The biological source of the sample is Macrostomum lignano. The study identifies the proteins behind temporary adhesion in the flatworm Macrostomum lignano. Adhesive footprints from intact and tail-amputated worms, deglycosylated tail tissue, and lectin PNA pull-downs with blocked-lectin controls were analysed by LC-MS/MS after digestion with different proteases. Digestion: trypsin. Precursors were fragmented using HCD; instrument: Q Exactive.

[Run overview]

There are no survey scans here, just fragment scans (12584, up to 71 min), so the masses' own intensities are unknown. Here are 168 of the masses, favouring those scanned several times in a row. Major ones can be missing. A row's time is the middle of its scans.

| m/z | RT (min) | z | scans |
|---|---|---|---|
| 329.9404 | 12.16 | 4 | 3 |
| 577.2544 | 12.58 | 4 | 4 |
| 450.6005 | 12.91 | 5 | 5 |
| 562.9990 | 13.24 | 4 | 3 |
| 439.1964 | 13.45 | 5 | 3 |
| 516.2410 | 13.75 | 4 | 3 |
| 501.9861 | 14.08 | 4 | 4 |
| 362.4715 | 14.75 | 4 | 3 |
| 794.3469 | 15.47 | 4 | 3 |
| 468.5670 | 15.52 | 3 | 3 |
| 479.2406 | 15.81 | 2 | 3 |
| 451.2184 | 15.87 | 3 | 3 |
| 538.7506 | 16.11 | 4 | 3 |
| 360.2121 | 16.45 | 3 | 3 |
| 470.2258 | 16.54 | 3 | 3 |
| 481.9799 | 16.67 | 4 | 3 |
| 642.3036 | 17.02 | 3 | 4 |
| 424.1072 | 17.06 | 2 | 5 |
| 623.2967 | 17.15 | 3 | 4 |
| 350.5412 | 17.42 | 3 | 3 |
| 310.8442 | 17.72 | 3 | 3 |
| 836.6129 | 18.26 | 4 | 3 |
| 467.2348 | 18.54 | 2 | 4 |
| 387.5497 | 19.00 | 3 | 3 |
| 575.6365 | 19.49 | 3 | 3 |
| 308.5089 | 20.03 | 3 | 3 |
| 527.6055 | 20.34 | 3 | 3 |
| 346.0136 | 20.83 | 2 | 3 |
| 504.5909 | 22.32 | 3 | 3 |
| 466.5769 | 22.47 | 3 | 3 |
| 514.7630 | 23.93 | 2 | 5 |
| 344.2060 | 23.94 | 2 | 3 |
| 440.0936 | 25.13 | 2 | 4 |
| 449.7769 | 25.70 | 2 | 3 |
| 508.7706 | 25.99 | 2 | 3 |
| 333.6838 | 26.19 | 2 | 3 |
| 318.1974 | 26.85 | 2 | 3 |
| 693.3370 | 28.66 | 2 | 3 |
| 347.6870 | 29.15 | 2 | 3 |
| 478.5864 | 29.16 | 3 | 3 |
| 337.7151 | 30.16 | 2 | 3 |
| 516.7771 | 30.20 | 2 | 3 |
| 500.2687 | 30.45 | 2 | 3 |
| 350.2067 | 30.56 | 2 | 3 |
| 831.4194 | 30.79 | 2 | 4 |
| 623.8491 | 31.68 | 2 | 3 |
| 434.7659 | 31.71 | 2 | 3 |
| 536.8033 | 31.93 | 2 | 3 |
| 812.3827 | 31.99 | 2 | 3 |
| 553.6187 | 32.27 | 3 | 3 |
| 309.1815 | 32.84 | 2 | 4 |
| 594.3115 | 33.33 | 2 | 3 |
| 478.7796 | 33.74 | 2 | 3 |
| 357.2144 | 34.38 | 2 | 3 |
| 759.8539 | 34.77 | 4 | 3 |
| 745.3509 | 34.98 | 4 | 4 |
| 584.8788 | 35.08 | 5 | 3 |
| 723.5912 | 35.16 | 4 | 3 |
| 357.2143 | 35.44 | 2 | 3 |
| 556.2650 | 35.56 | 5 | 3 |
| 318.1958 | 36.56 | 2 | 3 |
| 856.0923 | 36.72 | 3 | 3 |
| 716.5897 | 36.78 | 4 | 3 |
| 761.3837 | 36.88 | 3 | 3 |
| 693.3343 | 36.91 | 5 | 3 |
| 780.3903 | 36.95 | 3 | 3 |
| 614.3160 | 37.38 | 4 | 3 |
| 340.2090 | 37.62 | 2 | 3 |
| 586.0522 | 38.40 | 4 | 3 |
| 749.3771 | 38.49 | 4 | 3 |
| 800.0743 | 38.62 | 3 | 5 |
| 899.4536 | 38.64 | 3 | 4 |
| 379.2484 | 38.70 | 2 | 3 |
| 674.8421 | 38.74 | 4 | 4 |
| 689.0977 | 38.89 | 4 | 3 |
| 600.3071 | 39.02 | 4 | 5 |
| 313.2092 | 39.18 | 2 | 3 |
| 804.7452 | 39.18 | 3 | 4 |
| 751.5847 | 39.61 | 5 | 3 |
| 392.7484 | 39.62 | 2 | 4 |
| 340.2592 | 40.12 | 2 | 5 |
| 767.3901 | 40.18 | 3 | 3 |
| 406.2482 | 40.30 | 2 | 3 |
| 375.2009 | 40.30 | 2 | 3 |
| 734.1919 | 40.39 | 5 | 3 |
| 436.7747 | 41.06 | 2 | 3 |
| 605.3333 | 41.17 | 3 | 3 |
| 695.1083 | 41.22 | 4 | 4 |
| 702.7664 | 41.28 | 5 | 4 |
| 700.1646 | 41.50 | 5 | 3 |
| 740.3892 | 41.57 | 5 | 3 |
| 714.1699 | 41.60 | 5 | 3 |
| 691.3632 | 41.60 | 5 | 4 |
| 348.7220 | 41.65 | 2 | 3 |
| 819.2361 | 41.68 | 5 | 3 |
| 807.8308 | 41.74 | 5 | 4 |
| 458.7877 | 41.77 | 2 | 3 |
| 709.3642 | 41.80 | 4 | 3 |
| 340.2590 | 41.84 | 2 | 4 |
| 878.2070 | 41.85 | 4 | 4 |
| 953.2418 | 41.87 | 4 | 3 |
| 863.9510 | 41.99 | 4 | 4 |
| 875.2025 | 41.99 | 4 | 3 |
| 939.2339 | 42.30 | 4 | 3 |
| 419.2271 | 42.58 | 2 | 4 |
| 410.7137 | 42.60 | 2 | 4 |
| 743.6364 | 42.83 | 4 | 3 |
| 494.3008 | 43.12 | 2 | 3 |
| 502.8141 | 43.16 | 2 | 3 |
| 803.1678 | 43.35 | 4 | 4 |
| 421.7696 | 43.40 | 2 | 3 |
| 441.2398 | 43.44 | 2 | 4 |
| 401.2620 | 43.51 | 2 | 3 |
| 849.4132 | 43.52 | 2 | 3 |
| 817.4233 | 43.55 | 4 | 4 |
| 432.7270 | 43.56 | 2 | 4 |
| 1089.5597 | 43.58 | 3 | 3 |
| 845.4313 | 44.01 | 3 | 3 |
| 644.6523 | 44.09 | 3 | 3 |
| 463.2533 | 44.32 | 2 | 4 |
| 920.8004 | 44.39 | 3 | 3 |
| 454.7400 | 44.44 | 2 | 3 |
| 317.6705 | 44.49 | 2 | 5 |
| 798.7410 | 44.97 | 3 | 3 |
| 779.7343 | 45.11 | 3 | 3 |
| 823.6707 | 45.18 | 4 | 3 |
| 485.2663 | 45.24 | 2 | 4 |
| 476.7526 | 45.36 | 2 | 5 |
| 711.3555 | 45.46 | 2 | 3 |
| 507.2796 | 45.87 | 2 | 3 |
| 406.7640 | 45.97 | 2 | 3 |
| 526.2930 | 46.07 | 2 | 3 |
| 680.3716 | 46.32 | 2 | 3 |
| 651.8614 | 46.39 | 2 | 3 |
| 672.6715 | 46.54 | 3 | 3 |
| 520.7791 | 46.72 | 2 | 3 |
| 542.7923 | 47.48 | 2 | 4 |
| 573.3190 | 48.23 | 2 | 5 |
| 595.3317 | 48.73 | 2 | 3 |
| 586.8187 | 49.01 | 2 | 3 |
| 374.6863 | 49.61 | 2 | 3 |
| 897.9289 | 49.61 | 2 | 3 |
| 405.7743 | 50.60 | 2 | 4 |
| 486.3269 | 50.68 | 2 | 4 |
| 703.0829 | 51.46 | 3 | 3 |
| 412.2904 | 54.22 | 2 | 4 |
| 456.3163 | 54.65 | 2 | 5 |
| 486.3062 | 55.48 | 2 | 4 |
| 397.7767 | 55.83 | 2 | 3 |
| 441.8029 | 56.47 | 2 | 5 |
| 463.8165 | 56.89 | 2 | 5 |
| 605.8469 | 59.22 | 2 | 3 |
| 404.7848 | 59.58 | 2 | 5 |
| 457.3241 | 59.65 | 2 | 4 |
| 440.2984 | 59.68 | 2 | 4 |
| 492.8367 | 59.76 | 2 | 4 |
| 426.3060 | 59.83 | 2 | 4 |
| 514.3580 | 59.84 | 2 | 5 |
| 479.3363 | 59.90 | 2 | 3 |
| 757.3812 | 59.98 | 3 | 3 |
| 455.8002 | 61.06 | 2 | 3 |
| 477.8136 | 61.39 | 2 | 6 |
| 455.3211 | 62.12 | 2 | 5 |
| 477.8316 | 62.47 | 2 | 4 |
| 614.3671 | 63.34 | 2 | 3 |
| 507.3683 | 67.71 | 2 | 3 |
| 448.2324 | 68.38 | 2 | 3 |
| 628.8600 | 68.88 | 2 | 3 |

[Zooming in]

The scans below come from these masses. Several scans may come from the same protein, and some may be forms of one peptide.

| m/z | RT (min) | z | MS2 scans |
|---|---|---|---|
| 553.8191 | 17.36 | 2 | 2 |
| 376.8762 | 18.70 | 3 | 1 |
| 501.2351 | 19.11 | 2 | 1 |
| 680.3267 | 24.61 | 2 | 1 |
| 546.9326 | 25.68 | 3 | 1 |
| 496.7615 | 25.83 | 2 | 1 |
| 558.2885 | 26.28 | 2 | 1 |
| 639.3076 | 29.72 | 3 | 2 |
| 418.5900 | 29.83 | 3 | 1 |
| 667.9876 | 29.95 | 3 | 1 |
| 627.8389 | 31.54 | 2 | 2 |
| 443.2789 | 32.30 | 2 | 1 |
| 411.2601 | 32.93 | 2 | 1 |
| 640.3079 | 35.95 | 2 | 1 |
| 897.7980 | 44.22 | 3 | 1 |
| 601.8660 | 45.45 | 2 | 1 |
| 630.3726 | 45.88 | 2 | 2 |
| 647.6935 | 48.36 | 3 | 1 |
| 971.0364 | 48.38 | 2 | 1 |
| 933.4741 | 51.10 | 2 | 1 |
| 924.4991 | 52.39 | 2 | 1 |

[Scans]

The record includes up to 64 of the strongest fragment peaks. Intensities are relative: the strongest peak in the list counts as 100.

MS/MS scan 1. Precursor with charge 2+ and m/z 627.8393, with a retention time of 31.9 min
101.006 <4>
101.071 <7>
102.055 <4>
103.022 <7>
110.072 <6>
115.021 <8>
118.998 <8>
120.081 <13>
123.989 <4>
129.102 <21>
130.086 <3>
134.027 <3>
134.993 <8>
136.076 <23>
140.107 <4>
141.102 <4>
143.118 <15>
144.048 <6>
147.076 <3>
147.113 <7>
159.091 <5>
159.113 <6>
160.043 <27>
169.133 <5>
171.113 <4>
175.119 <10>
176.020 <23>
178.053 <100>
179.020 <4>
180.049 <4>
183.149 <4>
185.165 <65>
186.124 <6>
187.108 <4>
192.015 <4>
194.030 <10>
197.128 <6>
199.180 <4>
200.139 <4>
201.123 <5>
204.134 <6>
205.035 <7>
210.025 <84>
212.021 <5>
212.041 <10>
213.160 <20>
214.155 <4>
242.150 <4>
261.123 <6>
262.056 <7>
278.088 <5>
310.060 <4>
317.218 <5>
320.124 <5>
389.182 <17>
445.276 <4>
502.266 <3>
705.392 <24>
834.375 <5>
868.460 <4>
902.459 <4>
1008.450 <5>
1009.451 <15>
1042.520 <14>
Labelled peaks: 101.071 is immonium Q | 129.102 is y1-18 | 130.086 is y1-17 | 136.076 is immonium Y | 147.113 is y1 | 185.165 is a2 | 186.124 is y2-18 | 187.108 is y2-17 | 204.134 is y2 | 213.160 is b2 | 317.218 is y3 | 389.182 is internal-PYQ | 445.276 is y4 | 502.266 is internal-PYQL | 705.392 is y6 | 868.460 is y7 | 1042.520 is y9
Candidate: LVSSYPYQLGK
Confidence in the match: near certain
Source protein: PKD_channel domain-containing protein (A0A1I8GLP2)

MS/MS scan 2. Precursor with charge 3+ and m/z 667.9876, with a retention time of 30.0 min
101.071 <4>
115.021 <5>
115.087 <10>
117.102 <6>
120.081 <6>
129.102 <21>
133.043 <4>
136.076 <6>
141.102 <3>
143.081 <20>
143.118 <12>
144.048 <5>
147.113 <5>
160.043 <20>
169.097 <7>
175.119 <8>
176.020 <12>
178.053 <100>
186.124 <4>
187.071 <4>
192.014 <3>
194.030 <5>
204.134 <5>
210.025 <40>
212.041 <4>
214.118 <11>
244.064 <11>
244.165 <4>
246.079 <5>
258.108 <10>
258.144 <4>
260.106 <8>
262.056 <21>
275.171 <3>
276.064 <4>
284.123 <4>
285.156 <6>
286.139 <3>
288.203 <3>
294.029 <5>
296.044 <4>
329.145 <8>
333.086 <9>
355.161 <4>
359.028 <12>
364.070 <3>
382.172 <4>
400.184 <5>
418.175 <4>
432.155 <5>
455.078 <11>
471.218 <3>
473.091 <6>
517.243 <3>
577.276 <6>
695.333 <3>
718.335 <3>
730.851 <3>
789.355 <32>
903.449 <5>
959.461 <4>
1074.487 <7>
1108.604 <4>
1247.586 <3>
Labelled peaks: 115.087 is a2 | 129.102 is y1-18 | 143.081 is b2 | 147.113 is y1 | 186.124 is a3 | 204.134 is y2 | 214.118 is b3 | 258.144 is y3-17 | 275.171 is y3 | 329.145 is b4 | 382.172 is b5-18 | 400.184 is b5 | 471.218 is b6 | 695.333 is y16^2 | 718.335 is y8 | 730.851 is y17^2 | 903.449 is y10 | 1247.586 is y14
Candidate: AAADAAAAAASDAAGKAEGDAAGK
Confidence in the match: near certain
Source protein: 40S ribosomal protein S8 (BOX15_Mlig003328g1, A0A267G1U1)

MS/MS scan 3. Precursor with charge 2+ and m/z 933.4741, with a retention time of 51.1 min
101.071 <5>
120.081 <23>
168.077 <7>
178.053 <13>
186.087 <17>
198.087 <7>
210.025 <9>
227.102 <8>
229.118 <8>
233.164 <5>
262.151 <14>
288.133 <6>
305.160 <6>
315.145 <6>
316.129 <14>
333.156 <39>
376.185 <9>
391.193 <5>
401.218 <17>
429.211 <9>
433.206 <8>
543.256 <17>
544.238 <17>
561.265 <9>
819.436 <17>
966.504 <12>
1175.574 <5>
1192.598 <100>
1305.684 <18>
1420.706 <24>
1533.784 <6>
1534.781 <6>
Labelled peaks: 101.071 is a1 | 120.081 is immonium F | 168.077 is b2-18 | 186.087 is b2 | 227.102 is internal-PE | 229.118 is internal-ID | 262.151 is y2 | 305.160 is a3 | 315.145 is b3-18 | 316.129 is b3-17 | 333.156 is b3 | 376.185 is internal-FID | 391.193 is y3 | 429.211 is b4-17 | 433.206 is internal-GFID | 543.256 is b5-18 | 544.238 is b5-17 | 561.265 is b5 | 819.436 is y7 | 966.504 is y8 | 1175.574 is y10-17 | 1192.598 is y10 | 1305.684 is y11 | 1420.706 is y12 | 1533.784 is y13 | 1534.781 is y13 13C
Candidate: QGFIDLPEFPFALESR
Confidence in the match: near certain
Source protein: Hcy-binding domain-containing protein (A0A1I8IZ38)

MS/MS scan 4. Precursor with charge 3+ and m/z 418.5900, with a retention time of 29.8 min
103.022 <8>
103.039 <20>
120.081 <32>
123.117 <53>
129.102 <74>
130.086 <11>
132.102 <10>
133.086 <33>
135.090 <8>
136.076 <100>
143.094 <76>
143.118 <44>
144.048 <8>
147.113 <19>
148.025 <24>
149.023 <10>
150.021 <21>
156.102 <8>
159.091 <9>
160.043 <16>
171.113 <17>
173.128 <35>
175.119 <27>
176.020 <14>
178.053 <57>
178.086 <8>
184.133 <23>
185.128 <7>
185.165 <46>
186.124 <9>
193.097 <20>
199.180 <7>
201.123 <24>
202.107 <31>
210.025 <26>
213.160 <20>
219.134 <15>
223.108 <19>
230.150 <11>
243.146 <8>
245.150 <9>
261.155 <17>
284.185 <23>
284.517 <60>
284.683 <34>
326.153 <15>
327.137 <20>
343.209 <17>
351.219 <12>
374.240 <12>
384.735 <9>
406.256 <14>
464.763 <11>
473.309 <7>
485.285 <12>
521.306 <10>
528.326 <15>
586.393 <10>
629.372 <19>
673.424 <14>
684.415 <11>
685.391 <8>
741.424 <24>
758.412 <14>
Labelled peaks: 175.119 is y1 | 185.165 is a2 | 213.160 is b2 | 343.209 is y3 | 464.763 is y9^2 | 521.306 is y10^2 | 528.326 is y5 | 629.372 is y6 | 758.412 is y7
Candidate: VLLGLETGKPAR
Confidence in the match: very likely
Source protein: PABS domain-containing protein (A0A1I8HKF3)

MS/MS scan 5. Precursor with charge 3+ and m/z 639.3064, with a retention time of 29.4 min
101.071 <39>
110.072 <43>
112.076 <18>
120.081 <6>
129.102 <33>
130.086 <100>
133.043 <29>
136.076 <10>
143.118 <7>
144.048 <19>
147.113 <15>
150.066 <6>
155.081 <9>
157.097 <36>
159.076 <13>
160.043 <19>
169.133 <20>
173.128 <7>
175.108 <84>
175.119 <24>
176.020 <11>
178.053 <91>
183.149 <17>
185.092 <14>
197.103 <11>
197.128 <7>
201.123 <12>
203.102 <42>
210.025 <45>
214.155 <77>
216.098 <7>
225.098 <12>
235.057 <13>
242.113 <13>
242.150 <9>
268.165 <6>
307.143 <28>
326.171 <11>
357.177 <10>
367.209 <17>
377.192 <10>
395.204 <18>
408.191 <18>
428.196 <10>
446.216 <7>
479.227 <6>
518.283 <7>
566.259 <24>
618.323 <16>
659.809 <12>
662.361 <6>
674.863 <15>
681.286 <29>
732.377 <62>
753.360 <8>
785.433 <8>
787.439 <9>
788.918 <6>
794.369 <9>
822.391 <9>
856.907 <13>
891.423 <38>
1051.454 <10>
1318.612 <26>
Labelled peaks: 110.072 is immonium H | 129.102 is y1-18 | 130.086 is y1-17 | 133.043 is immonium C(cam) | 147.113 is y1 | 175.108 is a2 | 185.092 is b2-18 | 203.102 is b2 | 242.113 is b3-18 | 268.165 is internal-PGI | 307.143 is y2 | 326.171 is internal-PLD | 395.204 is internal-GLSH | 408.191 is y3 | 428.196 is internal-PGIC[Carbamidomethyl] | 446.216 is y8^2 | 479.227 is y4 | 566.259 is y5 | 659.809 is y12^2 | 681.286 is y6 | 794.369 is y7 | 856.907 is y16^2 | 891.423 is y8 | 1051.454 is y9 | 1318.612 is y12
Candidate: TTGLSHPGIC[Carbamidomethyl]PLDSATC[Carbamidomethyl]K at M+1
Confidence in the match: near certain
Source protein: DOMON domain-containing protein (BOX15_Mlig017064g4, A0A267FPV2)

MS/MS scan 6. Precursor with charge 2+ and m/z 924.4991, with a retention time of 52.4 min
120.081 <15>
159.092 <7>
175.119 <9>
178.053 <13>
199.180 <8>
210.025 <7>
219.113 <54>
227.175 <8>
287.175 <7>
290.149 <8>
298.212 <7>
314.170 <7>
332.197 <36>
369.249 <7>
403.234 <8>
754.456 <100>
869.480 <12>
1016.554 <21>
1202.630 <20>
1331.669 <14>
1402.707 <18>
Labelled peaks: 120.081 is immonium F | 159.092 is immonium W | 175.119 is y1 | 199.180 is internal-LI-28 | 219.113 is b2 | 227.175 is internal-LI | 298.212 is internal-ALI | 314.170 is internal-IAE | 332.197 is b3 | 369.249 is internal-ALIA | 754.456 is y7 | 869.480 is y8 | 1016.554 is y9 | 1202.630 is y10 | 1331.669 is y11 | 1402.707 is y12
Candidate: FALIAEWFDPQAAIVR at M+1
Confidence in the match: near certain
Source protein: DM10 domain-containing protein (A0A1I8GUN8)

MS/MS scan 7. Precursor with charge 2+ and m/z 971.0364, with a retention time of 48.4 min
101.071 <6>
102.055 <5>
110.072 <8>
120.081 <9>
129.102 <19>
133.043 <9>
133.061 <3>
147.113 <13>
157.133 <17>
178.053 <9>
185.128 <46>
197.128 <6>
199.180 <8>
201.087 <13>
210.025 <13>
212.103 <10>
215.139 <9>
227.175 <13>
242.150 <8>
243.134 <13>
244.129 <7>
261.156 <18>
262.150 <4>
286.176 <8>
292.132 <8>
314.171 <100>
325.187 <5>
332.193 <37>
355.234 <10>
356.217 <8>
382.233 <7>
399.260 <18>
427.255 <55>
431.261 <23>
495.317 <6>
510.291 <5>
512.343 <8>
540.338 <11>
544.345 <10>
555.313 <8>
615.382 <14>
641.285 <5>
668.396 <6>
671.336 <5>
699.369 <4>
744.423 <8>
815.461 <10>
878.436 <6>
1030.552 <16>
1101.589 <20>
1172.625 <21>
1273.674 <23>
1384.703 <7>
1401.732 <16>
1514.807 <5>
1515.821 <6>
Labelled peaks: 101.071 is immonium Q | 102.055 is immonium E | 129.102 is y1-18 | 147.113 is y1 | 157.133 is a2 | 185.128 is b2 | 199.180 is internal-LL-28 | 201.087 is internal-AE | 215.139 is internal-EL-28 | 227.175 is internal-LL | 242.150 is internal-LQ | 243.134 is internal-EL | 244.129 is y2-17 | 261.156 is y2 | 286.176 is a3 | 314.171 is b3 | 332.193 is y3 | 355.234 is internal-LLQ | 356.217 is internal-ELL | 399.260 is a4 | 427.255 is b4 | 431.261 is y4 | 512.343 is a5 | 540.338 is b5 | 544.345 is y5 | 615.382 is y6 | 668.396 is b6 | 744.423 is y7 | 815.461 is y8 | 1030.552 is y10 | 1101.589 is y11 | 1172.625 is y12 | 1273.674 is y13 | 1384.703 is y14-17 | 1401.732 is y14 | 1514.807 is y15 | 1515.821 is y15 13C
Candidate: LAELLQTAASQAEALVANK
Confidence in the match: near certain
Source protein: Uncharacterized protein (BOX15_Mlig008774g1, A0A267G2B0)

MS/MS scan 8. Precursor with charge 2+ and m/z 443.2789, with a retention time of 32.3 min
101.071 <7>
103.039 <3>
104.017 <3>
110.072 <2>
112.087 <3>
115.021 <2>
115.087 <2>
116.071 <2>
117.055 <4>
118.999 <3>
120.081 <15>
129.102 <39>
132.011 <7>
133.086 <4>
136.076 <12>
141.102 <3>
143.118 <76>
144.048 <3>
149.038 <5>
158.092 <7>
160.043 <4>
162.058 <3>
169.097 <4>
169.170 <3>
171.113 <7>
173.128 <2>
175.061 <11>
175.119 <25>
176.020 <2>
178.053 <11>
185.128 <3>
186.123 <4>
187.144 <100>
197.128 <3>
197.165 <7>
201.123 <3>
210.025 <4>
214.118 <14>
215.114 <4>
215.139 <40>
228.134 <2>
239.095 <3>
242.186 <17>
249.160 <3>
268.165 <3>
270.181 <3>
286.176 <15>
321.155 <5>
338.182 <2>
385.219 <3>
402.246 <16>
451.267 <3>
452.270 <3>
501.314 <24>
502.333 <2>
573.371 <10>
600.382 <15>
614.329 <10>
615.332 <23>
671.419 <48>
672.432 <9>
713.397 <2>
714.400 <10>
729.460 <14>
Labelled peaks: 112.087 is immonium R-17 | 143.118 is internal-AV-28 | 158.092 is y1-17 | 171.113 is internal-AV | 175.119 is y1 | 185.128 is internal-LA | 187.144 is a2 | 197.128 is b2-18 | 215.114 is y2-17 | 215.139 is b2 | 228.134 is internal-GLG | 268.165 is b3-18 | 270.181 is internal-AVV | 286.176 is b3 | 385.219 is y4-17 | 402.246 is y4 | 501.314 is y5 | 600.382 is y6 | 671.419 is y7
Candidate: TLAVVGLGR
Confidence in the match: near certain
Source protein: D-3-phosphoglycerate dehydrogenase (BOX15_Mlig017968g3, A0A267G0J3)

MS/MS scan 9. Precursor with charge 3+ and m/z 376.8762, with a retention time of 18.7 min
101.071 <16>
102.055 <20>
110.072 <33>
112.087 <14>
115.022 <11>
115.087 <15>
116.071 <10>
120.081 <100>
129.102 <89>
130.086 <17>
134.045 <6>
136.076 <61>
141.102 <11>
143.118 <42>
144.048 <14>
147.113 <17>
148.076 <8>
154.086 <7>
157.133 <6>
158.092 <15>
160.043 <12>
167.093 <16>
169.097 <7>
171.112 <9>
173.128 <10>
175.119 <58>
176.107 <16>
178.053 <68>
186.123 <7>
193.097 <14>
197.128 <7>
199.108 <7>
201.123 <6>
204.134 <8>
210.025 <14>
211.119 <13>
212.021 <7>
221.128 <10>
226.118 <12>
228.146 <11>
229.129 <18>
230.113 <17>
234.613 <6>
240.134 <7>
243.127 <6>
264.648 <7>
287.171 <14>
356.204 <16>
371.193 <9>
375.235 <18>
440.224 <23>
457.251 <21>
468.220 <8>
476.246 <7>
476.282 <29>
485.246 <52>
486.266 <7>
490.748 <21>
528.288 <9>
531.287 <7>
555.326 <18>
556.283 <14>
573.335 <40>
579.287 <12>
Labelled peaks: 101.071 is immonium Q | 102.055 is immonium E | 112.087 is immonium R-17 | 158.092 is y1-17 | 175.119 is y1 | 211.119 is b2-17 | 228.146 is b2 | 234.613 is b4-17^2 | 243.127 is b4^2 | 287.171 is y5^2 | 356.204 is b3 | 375.235 is y3 | 457.251 is a4 | 468.220 is b4-17 | 476.282 is y4 | 485.246 is b4 | 528.288 is a5 | 555.326 is y5-18 | 556.283 is b5 | 573.335 is y5
Candidate: ARQEAPTSLR
Confidence in the match: near certain
Source protein: DM10 domain-containing protein (A0A1I8GUN8)

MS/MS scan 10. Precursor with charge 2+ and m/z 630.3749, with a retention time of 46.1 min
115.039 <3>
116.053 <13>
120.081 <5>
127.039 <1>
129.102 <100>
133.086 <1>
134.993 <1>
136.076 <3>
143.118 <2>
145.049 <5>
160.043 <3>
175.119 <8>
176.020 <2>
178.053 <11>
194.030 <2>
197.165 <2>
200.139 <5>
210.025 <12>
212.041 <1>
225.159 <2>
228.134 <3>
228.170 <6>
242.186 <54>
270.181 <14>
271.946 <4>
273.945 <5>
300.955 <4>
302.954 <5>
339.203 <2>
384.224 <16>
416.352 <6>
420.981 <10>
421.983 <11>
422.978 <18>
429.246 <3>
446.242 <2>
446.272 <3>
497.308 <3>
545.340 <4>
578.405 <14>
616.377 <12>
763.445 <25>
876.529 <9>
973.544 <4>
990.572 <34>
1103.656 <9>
Labelled peaks: 120.081 is immonium F | 129.102 is a1 | 175.119 is y1 | 200.139 is internal-LN-28 | 228.134 is internal-LN | 242.186 is a2 | 270.181 is b2 | 384.224 is b3 | 429.246 is y4-17 | 446.242 is internal-NLFA | 446.272 is y4 | 497.308 is b4 | 545.340 is y5 | 616.377 is y6 | 763.445 is y7 | 876.529 is y8 | 973.544 is y9-17 | 990.572 is y9 | 1103.656 is y10
Candidate: [Carbamidomethyl]-VLNLFAVTGIR
Confidence in the match: very likely
Source protein: Large ribosomal subunit protein uL14 (BOX15_Mlig022461g1, A0A267EQJ2)

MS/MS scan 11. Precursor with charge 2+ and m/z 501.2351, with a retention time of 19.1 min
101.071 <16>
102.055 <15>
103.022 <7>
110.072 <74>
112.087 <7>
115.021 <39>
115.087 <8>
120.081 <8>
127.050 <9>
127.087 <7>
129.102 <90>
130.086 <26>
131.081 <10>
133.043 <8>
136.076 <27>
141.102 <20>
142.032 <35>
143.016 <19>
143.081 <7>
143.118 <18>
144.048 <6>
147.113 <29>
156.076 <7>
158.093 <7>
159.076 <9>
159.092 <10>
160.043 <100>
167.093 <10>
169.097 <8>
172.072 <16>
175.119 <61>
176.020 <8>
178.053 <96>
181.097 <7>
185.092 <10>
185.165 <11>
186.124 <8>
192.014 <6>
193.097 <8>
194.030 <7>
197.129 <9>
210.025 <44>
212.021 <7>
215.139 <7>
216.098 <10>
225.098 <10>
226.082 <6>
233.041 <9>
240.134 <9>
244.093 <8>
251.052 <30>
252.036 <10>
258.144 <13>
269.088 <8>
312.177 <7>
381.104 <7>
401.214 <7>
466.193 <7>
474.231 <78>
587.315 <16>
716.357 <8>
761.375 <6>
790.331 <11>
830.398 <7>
Labelled peaks: 102.055 is immonium E | 112.087 is immonium R-17 | 158.093 is y1-17 | 172.072 is b2 | 175.119 is y1 | 269.088 is b3-17 | 474.231 is y4 | 587.315 is y5 | 716.357 is y6 | 830.398 is y7
Candidate: GNNEIPSDR
Confidence in the match: very likely
Source protein: PKD_channel domain-containing protein (A0A1I8GLP2)

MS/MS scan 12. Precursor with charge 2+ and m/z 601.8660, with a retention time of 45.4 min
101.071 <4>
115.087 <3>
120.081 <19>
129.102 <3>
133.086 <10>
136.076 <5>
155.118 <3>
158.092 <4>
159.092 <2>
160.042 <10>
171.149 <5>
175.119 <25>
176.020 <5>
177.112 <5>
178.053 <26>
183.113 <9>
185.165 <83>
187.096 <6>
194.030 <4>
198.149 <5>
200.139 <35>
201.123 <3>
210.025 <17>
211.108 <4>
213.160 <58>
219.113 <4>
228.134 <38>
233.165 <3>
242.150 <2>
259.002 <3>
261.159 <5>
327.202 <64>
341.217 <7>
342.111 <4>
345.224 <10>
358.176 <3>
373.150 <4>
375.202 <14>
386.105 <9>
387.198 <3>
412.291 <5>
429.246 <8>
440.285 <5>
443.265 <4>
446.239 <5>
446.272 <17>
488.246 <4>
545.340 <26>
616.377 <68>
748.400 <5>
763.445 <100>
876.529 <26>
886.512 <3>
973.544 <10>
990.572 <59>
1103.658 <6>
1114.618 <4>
Against scan 10, the neutral mass is about 57.02 Da lighter. The peaks in common include scan 10's y1, y4, y5, y6, y7, y8, y9 and y10. Shifted by that mass: scan 10's b2 to 213.160, b3 to 327.202, b4 to 440.285.
Labelled peaks: 120.081 is immonium F | 158.092 is y1-17 | 175.119 is y1 | 183.113 is internal-VT-18 | 185.165 is a2 | 200.139 is internal-LN-28 | 201.123 is internal-VT | 213.160 is b2 | 219.113 is internal-FA | 228.134 is internal-LN | 233.165 is internal-LF-28 | 261.159 is internal-LF | 327.202 is b3 | 341.217 is internal-LNL | 345.224 is y3 | 375.202 is internal-NLF | 412.291 is a4 | 429.246 is y4-17 | 440.285 is b4 | 446.239 is internal-NLFA | 446.272 is y4 | 545.340 is y5 | 616.377 is y6 | 763.445 is y7 | 876.529 is y8 | 973.544 is y9-17 | 990.572 is y9 | 1103.658 is y10
Candidate: VLNLFAVTGIR
Confidence in the match: near certain
Source protein: Large ribosomal subunit protein uL14 (BOX15_Mlig022461g1, A0A267EQJ2)

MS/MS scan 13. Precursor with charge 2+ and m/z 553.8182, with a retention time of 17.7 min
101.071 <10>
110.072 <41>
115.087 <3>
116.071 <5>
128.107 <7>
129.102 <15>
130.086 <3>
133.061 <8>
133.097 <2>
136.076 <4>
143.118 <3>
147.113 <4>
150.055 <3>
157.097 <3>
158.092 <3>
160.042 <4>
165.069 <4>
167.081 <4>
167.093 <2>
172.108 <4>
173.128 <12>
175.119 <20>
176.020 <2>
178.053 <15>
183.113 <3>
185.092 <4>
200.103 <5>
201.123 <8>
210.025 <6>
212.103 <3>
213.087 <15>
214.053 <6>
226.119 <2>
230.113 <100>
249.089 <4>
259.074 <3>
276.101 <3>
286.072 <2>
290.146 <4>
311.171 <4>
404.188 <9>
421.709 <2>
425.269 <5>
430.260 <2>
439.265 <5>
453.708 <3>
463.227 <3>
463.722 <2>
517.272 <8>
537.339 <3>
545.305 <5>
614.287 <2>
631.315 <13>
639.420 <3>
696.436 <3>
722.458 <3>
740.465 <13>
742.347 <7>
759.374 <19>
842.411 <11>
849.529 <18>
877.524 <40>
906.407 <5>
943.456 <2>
Labelled peaks: no assignments
Candidate: unidentified

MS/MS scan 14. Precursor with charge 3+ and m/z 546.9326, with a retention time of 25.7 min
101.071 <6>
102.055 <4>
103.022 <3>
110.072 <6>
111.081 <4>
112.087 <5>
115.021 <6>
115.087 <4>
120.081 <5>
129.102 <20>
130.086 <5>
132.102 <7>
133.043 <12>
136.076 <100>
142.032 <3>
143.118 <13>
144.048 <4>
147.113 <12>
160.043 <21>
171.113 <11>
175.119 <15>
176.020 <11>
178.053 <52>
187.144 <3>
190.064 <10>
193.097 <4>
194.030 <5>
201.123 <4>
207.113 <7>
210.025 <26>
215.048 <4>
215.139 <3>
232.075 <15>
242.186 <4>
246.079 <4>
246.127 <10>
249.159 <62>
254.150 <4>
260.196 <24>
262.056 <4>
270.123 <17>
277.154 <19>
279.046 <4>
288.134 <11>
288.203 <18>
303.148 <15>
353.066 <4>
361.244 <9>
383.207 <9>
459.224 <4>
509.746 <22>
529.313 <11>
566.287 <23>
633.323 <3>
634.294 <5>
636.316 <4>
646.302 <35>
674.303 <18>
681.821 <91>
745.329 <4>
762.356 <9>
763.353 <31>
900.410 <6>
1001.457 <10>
Labelled peaks: 101.071 is immonium Q | 112.087 is immonium R-17 | 133.043 is immonium C(cam) | 136.076 is immonium Y | 175.119 is y1 | 187.144 is internal-IT-28 | 215.139 is internal-IT | 232.075 is internal-AC[Carbamidomethyl] | 249.159 is a2 | 277.154 is b2 | 459.224 is y8^2 | 509.746 is y9^2 | 566.287 is y10^2 | 646.302 is y11^2 | 674.303 is y6 | 681.821 is y12^2 | 763.353 is y13^2 | 900.410 is y8-17 | 1001.457 is y9-17
Candidate: LYAC[Carbamidomethyl]ITSRPGQC[Carbamidomethyl]GR
Confidence in the match: likely
Lower-ranked matches: LYAC[Carbamidomethyl]LTSRPGQC[Carbamidomethyl]GR (long shot)
The sequence fits with Ile and with Leu.
Source protein: 40S ribosomal protein S8 (BOX15_Mlig003328g1, A0A267G1U1)

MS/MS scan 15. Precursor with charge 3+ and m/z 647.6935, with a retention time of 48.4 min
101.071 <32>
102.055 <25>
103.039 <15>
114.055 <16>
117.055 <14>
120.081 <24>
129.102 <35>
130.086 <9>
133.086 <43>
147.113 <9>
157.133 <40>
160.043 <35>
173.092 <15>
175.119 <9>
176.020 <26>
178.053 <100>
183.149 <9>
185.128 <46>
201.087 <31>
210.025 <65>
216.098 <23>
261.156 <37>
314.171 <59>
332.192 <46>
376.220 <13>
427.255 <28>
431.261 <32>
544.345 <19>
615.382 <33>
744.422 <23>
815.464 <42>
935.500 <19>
The same neutral mass as scan 7, at another charge and at about the same time. Shared peaks include scan 7's y1, y2, y3, y4, y5, y6, y7 and y8.
Labelled peaks: 101.071 is immonium Q | 102.055 is immonium E | 129.102 is y1-18 | 130.086 is y1-17 | 147.113 is y1 | 157.133 is a2 | 173.092 is internal-TA | 185.128 is b2 | 201.087 is internal-AE | 216.098 is internal-SQ | 261.156 is y2 | 314.171 is b3 | 332.192 is y3 | 427.255 is b4 | 431.261 is y4 | 544.345 is y5 | 615.382 is y6 | 744.422 is y7 | 815.464 is y8
Candidate: LAELLQTAASQAEALVANK
Confidence in the match: near certain
Source protein: Uncharacterized protein (BOX15_Mlig008774g1, A0A267G2B0)

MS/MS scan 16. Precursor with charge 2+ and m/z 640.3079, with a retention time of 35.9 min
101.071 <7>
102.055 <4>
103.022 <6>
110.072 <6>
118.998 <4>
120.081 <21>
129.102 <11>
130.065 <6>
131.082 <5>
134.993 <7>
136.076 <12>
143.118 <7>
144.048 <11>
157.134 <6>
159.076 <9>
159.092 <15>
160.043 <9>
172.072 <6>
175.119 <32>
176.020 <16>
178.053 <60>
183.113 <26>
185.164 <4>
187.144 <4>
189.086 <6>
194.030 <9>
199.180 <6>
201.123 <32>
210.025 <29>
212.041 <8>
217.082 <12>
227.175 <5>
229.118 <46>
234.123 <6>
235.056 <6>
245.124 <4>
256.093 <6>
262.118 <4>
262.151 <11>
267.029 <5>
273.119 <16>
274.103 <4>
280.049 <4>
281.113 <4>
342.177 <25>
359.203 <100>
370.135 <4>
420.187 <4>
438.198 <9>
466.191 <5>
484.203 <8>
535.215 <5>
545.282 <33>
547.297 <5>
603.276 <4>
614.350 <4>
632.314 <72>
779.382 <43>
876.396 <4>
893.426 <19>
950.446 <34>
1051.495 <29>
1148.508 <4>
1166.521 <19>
Labelled peaks: 120.081 is immonium F | 131.082 is internal-TG-28 | 159.076 is internal-TG | 159.092 is immonium W | 172.072 is internal-GN | 175.119 is y1 | 189.086 is internal-DT-28 | 201.123 is a2 | 217.082 is internal-DT | 229.118 is b2 | 234.123 is internal-NF-28 | 245.124 is y2-17 | 256.093 is internal-DTG-18 | 262.118 is internal-NF | 262.151 is y2 | 273.119 is internal-TGN | 274.103 is internal-DTG | 342.177 is y3-17 | 359.203 is y3 | 420.187 is internal-TGNF | 484.203 is b5-17 | 545.282 is y4 | 632.314 is y5 | 779.382 is y6 | 876.396 is y7-17 | 893.426 is y7 | 950.446 is y8 | 1051.495 is y9 | 1148.508 is y10-18 | 1166.521 is y10
Candidate: LDTGNFSWPSR
Confidence in the match: near certain
Source protein: 40S ribosomal protein S8 (BOX15_Mlig003328g1, A0A267G1U1)

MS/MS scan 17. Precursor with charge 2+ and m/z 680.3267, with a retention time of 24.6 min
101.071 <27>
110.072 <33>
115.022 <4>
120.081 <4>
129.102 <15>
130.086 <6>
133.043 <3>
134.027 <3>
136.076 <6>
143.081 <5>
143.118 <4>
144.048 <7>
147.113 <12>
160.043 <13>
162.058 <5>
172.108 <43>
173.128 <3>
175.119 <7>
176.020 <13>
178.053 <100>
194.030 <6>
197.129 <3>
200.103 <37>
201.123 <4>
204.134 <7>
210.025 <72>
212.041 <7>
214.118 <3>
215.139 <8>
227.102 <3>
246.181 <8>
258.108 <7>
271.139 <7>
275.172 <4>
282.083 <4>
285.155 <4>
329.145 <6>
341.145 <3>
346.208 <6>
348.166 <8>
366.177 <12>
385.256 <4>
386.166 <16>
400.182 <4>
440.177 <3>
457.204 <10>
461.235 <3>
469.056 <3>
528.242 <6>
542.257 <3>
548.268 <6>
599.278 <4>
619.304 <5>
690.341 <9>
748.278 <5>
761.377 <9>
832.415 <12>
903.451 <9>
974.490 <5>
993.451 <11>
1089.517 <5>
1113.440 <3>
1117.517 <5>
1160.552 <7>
Compared with scan 2, this peptide measures about 642.30 Da lighter. The peaks in common include that scan's y1, y2 and y3.
Labelled peaks: 101.071 is a1 | 129.102 is y1-18 | 130.086 is y1-17 | 147.113 is y1 | 172.108 is a2 | 200.103 is b2 | 204.134 is y2 | 214.118 is internal-AAA | 258.108 is internal-AAD | 271.139 is b3 | 275.172 is y3 | 285.155 is internal-AAAA | 329.145 is internal-AADA | 346.208 is y4 | 386.166 is b4 | 457.204 is b5 | 461.235 is y5 | 528.242 is b6 | 548.268 is y6 | 599.278 is b7 | 619.304 is y7 | 690.341 is y8 | 761.377 is y9 | 832.415 is y10 | 903.451 is y11 | 974.490 is y12 | 1089.517 is y13 | 1160.552 is y14
Candidate: [Carbamidomethyl]-AAADAAAAAASDAAGK
Confidence in the match: likely
Source protein: 40S ribosomal protein S8 (BOX15_Mlig003328g1, A0A267G1U1), if the peptide is right

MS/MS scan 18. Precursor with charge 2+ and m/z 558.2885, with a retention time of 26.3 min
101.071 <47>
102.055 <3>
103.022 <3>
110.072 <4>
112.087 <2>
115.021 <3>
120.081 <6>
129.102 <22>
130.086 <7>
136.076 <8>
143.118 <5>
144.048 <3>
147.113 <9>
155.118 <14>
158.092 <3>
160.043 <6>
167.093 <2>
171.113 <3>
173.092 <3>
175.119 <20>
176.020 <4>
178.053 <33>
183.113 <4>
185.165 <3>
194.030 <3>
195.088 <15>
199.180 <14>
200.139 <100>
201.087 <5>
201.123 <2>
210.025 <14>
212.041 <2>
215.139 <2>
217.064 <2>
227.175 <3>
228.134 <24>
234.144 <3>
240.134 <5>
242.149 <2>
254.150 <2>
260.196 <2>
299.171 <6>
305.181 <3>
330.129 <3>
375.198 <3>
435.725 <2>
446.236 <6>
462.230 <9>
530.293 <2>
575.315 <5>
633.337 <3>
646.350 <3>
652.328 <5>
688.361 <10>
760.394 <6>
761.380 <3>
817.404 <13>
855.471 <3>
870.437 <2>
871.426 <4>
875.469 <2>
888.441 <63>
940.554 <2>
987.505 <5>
Labelled peaks: 101.071 is a1 | 102.055 is immonium E | 112.087 is immonium R-17 | 143.118 is internal-VA-28 | 158.092 is y1-17 | 171.113 is internal-VA | 173.092 is internal-AE-28 | 175.119 is y1 | 200.139 is a2 | 201.087 is internal-AE | 228.134 is b2 | 299.171 is b3 | 330.129 is internal-AEE | 375.198 is y3 | 446.236 is y4 | 652.328 is b6-18 | 688.361 is y6 | 817.404 is y7 | 870.437 is y8-18 | 888.441 is y8 | 987.505 is y9
Candidate: [Carbamidomethyl]-AVAEELAAER
Confidence in the match: likely
Source protein: Hcy-binding domain-containing protein (A0A1I8IZ38), if the peptide is right

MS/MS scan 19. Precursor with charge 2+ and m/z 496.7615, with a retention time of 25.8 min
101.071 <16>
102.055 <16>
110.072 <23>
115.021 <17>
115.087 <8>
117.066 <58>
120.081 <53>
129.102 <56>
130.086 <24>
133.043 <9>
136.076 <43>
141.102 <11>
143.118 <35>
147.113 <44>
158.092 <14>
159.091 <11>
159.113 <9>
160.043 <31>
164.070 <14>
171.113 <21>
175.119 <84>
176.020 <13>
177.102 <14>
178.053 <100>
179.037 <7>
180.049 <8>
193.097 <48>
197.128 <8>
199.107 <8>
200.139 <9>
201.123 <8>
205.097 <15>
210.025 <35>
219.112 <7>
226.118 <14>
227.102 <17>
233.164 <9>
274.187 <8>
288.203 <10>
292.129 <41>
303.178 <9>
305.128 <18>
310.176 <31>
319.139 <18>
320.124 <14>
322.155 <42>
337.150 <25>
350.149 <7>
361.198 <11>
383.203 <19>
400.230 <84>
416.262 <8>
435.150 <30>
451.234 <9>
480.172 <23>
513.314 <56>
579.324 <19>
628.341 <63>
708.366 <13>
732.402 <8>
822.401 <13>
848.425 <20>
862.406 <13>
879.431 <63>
Labelled peaks: 101.071 is immonium Q | 102.055 is immonium E | 136.076 is immonium Y | 143.118 is a2 | 158.092 is y1-17 | 171.113 is b2 | 175.119 is y1 | 288.203 is y2 | 416.262 is y3 | 579.324 is y4 | 708.366 is y5 | 862.406 is y7-17 | 879.431 is y7
Candidate: IGNEYQLR
Confidence in the match: near certain
Source protein: WD_REPEATS_REGION domain-containing protein (A0A1I8GKQ9)

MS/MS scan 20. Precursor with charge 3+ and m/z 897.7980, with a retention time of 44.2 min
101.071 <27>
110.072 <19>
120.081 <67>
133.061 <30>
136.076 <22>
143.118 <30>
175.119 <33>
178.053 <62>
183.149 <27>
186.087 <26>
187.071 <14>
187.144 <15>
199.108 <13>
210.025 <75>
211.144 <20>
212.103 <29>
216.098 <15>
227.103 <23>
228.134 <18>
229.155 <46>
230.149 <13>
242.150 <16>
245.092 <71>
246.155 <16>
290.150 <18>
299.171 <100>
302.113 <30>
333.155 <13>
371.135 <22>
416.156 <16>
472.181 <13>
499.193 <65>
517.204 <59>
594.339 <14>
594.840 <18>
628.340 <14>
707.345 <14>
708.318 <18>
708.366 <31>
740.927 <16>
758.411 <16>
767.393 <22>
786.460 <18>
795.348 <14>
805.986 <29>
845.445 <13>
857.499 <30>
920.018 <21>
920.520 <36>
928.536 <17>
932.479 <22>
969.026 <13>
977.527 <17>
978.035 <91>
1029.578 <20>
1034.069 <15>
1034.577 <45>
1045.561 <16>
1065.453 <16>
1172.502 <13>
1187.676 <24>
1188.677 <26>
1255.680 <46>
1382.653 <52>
Labelled peaks: 101.071 is immonium Q | 110.072 is immonium H | 175.119 is y1 | 187.071 is b2 | 216.098 is a3 | 246.155 is y2 | 628.340 is y11^2 | 707.345 is b8 | 786.460 is y6 | 857.499 is y7 | 928.536 is y8 | 1029.578 is y9 | 1065.453 is b12 | 1255.680 is y11
Candidate: GEGVHGAVN[Deamidated]GEGLAANPETAAWQLLAR at M+2
Confidence in the match: toss-up
Lower-ranked matches: GEGVHGAVNGEGLAANPETAAWQLLAR at M+3 (long shot)
Deamidation and a 13C precursor both add about 1 Da.
Source protein: D-3-phosphoglycerate dehydrogenase (BOX15_Mlig017968g3, A0A267G0J3)

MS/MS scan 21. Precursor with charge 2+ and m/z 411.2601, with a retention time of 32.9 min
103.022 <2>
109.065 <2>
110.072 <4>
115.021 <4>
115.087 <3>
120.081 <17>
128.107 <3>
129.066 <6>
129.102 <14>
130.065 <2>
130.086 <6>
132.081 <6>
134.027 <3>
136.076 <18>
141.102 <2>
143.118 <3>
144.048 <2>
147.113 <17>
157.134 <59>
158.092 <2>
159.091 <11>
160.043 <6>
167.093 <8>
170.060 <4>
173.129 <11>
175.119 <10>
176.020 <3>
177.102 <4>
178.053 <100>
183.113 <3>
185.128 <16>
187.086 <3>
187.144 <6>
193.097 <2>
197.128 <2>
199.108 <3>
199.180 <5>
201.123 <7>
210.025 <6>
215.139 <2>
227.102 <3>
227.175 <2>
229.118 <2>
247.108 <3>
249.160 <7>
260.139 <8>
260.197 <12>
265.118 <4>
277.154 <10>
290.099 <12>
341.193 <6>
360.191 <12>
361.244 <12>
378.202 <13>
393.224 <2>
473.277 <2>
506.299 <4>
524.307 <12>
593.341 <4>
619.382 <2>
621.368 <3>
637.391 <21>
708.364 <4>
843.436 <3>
Labelled peaks: 129.102 is y1-18 | 130.086 is y1-17 | 136.076 is immonium Y | 147.113 is y1 | 157.134 is a2 | 185.128 is b2 | 260.197 is y2 | 360.191 is internal-LYT-18 | 361.244 is y3 | 378.202 is internal-LYT | 506.299 is y4-18 | 524.307 is y4 | 619.382 is y5-18 | 637.391 is y5
Candidate: ALLYTIK
Confidence in the match: near certain
Source protein: PKD_channel domain-containing protein (A0A1I8GLP2)

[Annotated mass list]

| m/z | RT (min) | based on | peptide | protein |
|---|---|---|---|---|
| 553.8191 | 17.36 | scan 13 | not assigned | - |
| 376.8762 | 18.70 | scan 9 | ARQEAPTSLR | DM10 domain-containing protein (A0A1I8GUN8) |
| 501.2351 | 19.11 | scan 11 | GNNEIPSDR | PKD_channel domain-containing protein (A0A1I8GLP2) |
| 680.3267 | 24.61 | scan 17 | [Carbamidomethyl]-AAADAAAAAASDAAGK (uncertain) | 40S ribosomal protein S8 (A0A267G1U1), if the peptide is right |
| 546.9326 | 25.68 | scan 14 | LYAC[Carbamidomethyl]ITSRPGQC[Carbamidomethyl]GR (I or L uncertain) | 40S ribosomal protein S8 (A0A267G1U1) |
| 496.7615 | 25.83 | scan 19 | IGNEYQLR | WD_REPEATS_REGION domain-containing protein (A0A1I8GKQ9) |
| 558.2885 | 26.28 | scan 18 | [Carbamidomethyl]-AVAEELAAER (uncertain) | Hcy-binding domain-containing protein (A0A1I8IZ38), if the peptide is right |
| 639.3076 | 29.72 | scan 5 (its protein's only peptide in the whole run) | TTGLSHPGIC[Carbamidomethyl]PLDSATC[Carbamidomethyl]K at M+1 | DOMON domain-containing protein (A0A267FPV2) (rests on one peptide) |
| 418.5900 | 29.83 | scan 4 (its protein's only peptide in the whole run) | VLLGLETGKPAR | PABS domain-containing protein (A0A1I8HKF3) (rests on one peptide) |
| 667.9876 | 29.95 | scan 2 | AAADAAAAAASDAAGKAEGDAAGK | 40S ribosomal protein S8 (A0A267G1U1) |
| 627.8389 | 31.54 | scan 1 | LVSSYPYQLGK | PKD_channel domain-containing protein (A0A1I8GLP2) |
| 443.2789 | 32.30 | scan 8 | TLAVVGLGR | D-3-phosphoglycerate dehydrogenase (A0A267G0J3) |
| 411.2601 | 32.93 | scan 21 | ALLYTIK | PKD_channel domain-containing protein (A0A1I8GLP2) |
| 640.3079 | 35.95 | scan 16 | LDTGNFSWPSR | 40S ribosomal protein S8 (A0A267G1U1) |
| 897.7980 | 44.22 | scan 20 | GEGVHGAVN[Deamidated]GEGLAANPETAAWQLLAR at M+2 (uncertain) | D-3-phosphoglycerate dehydrogenase (A0A267G0J3) |
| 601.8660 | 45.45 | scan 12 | VLNLFAVTGIR | Large ribosomal subunit protein uL14 (A0A267EQJ2) |
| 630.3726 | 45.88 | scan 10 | [Carbamidomethyl]-VLNLFAVTGIR | Large ribosomal subunit protein uL14 (A0A267EQJ2) |
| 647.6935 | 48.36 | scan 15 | LAELLQTAASQAEALVANK | Uncharacterized protein (A0A267G2B0) |
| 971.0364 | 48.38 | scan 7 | LAELLQTAASQAEALVANK | Uncharacterized protein (A0A267G2B0) |
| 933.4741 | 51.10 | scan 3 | QGFIDLPEFPFALESR | Hcy-binding domain-containing protein (A0A1I8IZ38) |
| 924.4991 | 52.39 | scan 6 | FALIAEWFDPQAAIVR at M+1 | DM10 domain-containing protein (A0A1I8GUN8) |

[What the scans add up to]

- Scans 1, 11 and 21: 3 peptides of PKD_channel domain-containing protein (A0A1I8GLP2). These scans cover residues 662-668, 1091-1099 and 1349-1359 of its 1631 residues.
- Scans 2, 14 and 16: 3 peptides of 40S ribosomal protein S8 (BOX15_Mlig003328g1, A0A267G1U1). These scans cover residues 61-71, 132-155 and 196-209 of its 233 residues. Scan 17 may belong here too.
- Scans 6 and 9: 2 peptides of DM10 domain-containing protein (A0A1I8GUN8). These scans cover residues 89-104 and 247-256 of its 811 residues.
- Scans 8 and 20: 2 peptides of D-3-phosphoglycerate dehydrogenase (BOX15_Mlig017968g3, A0A267G0J3). These scans cover residues 240-248 and 402-428 of its 607 residues.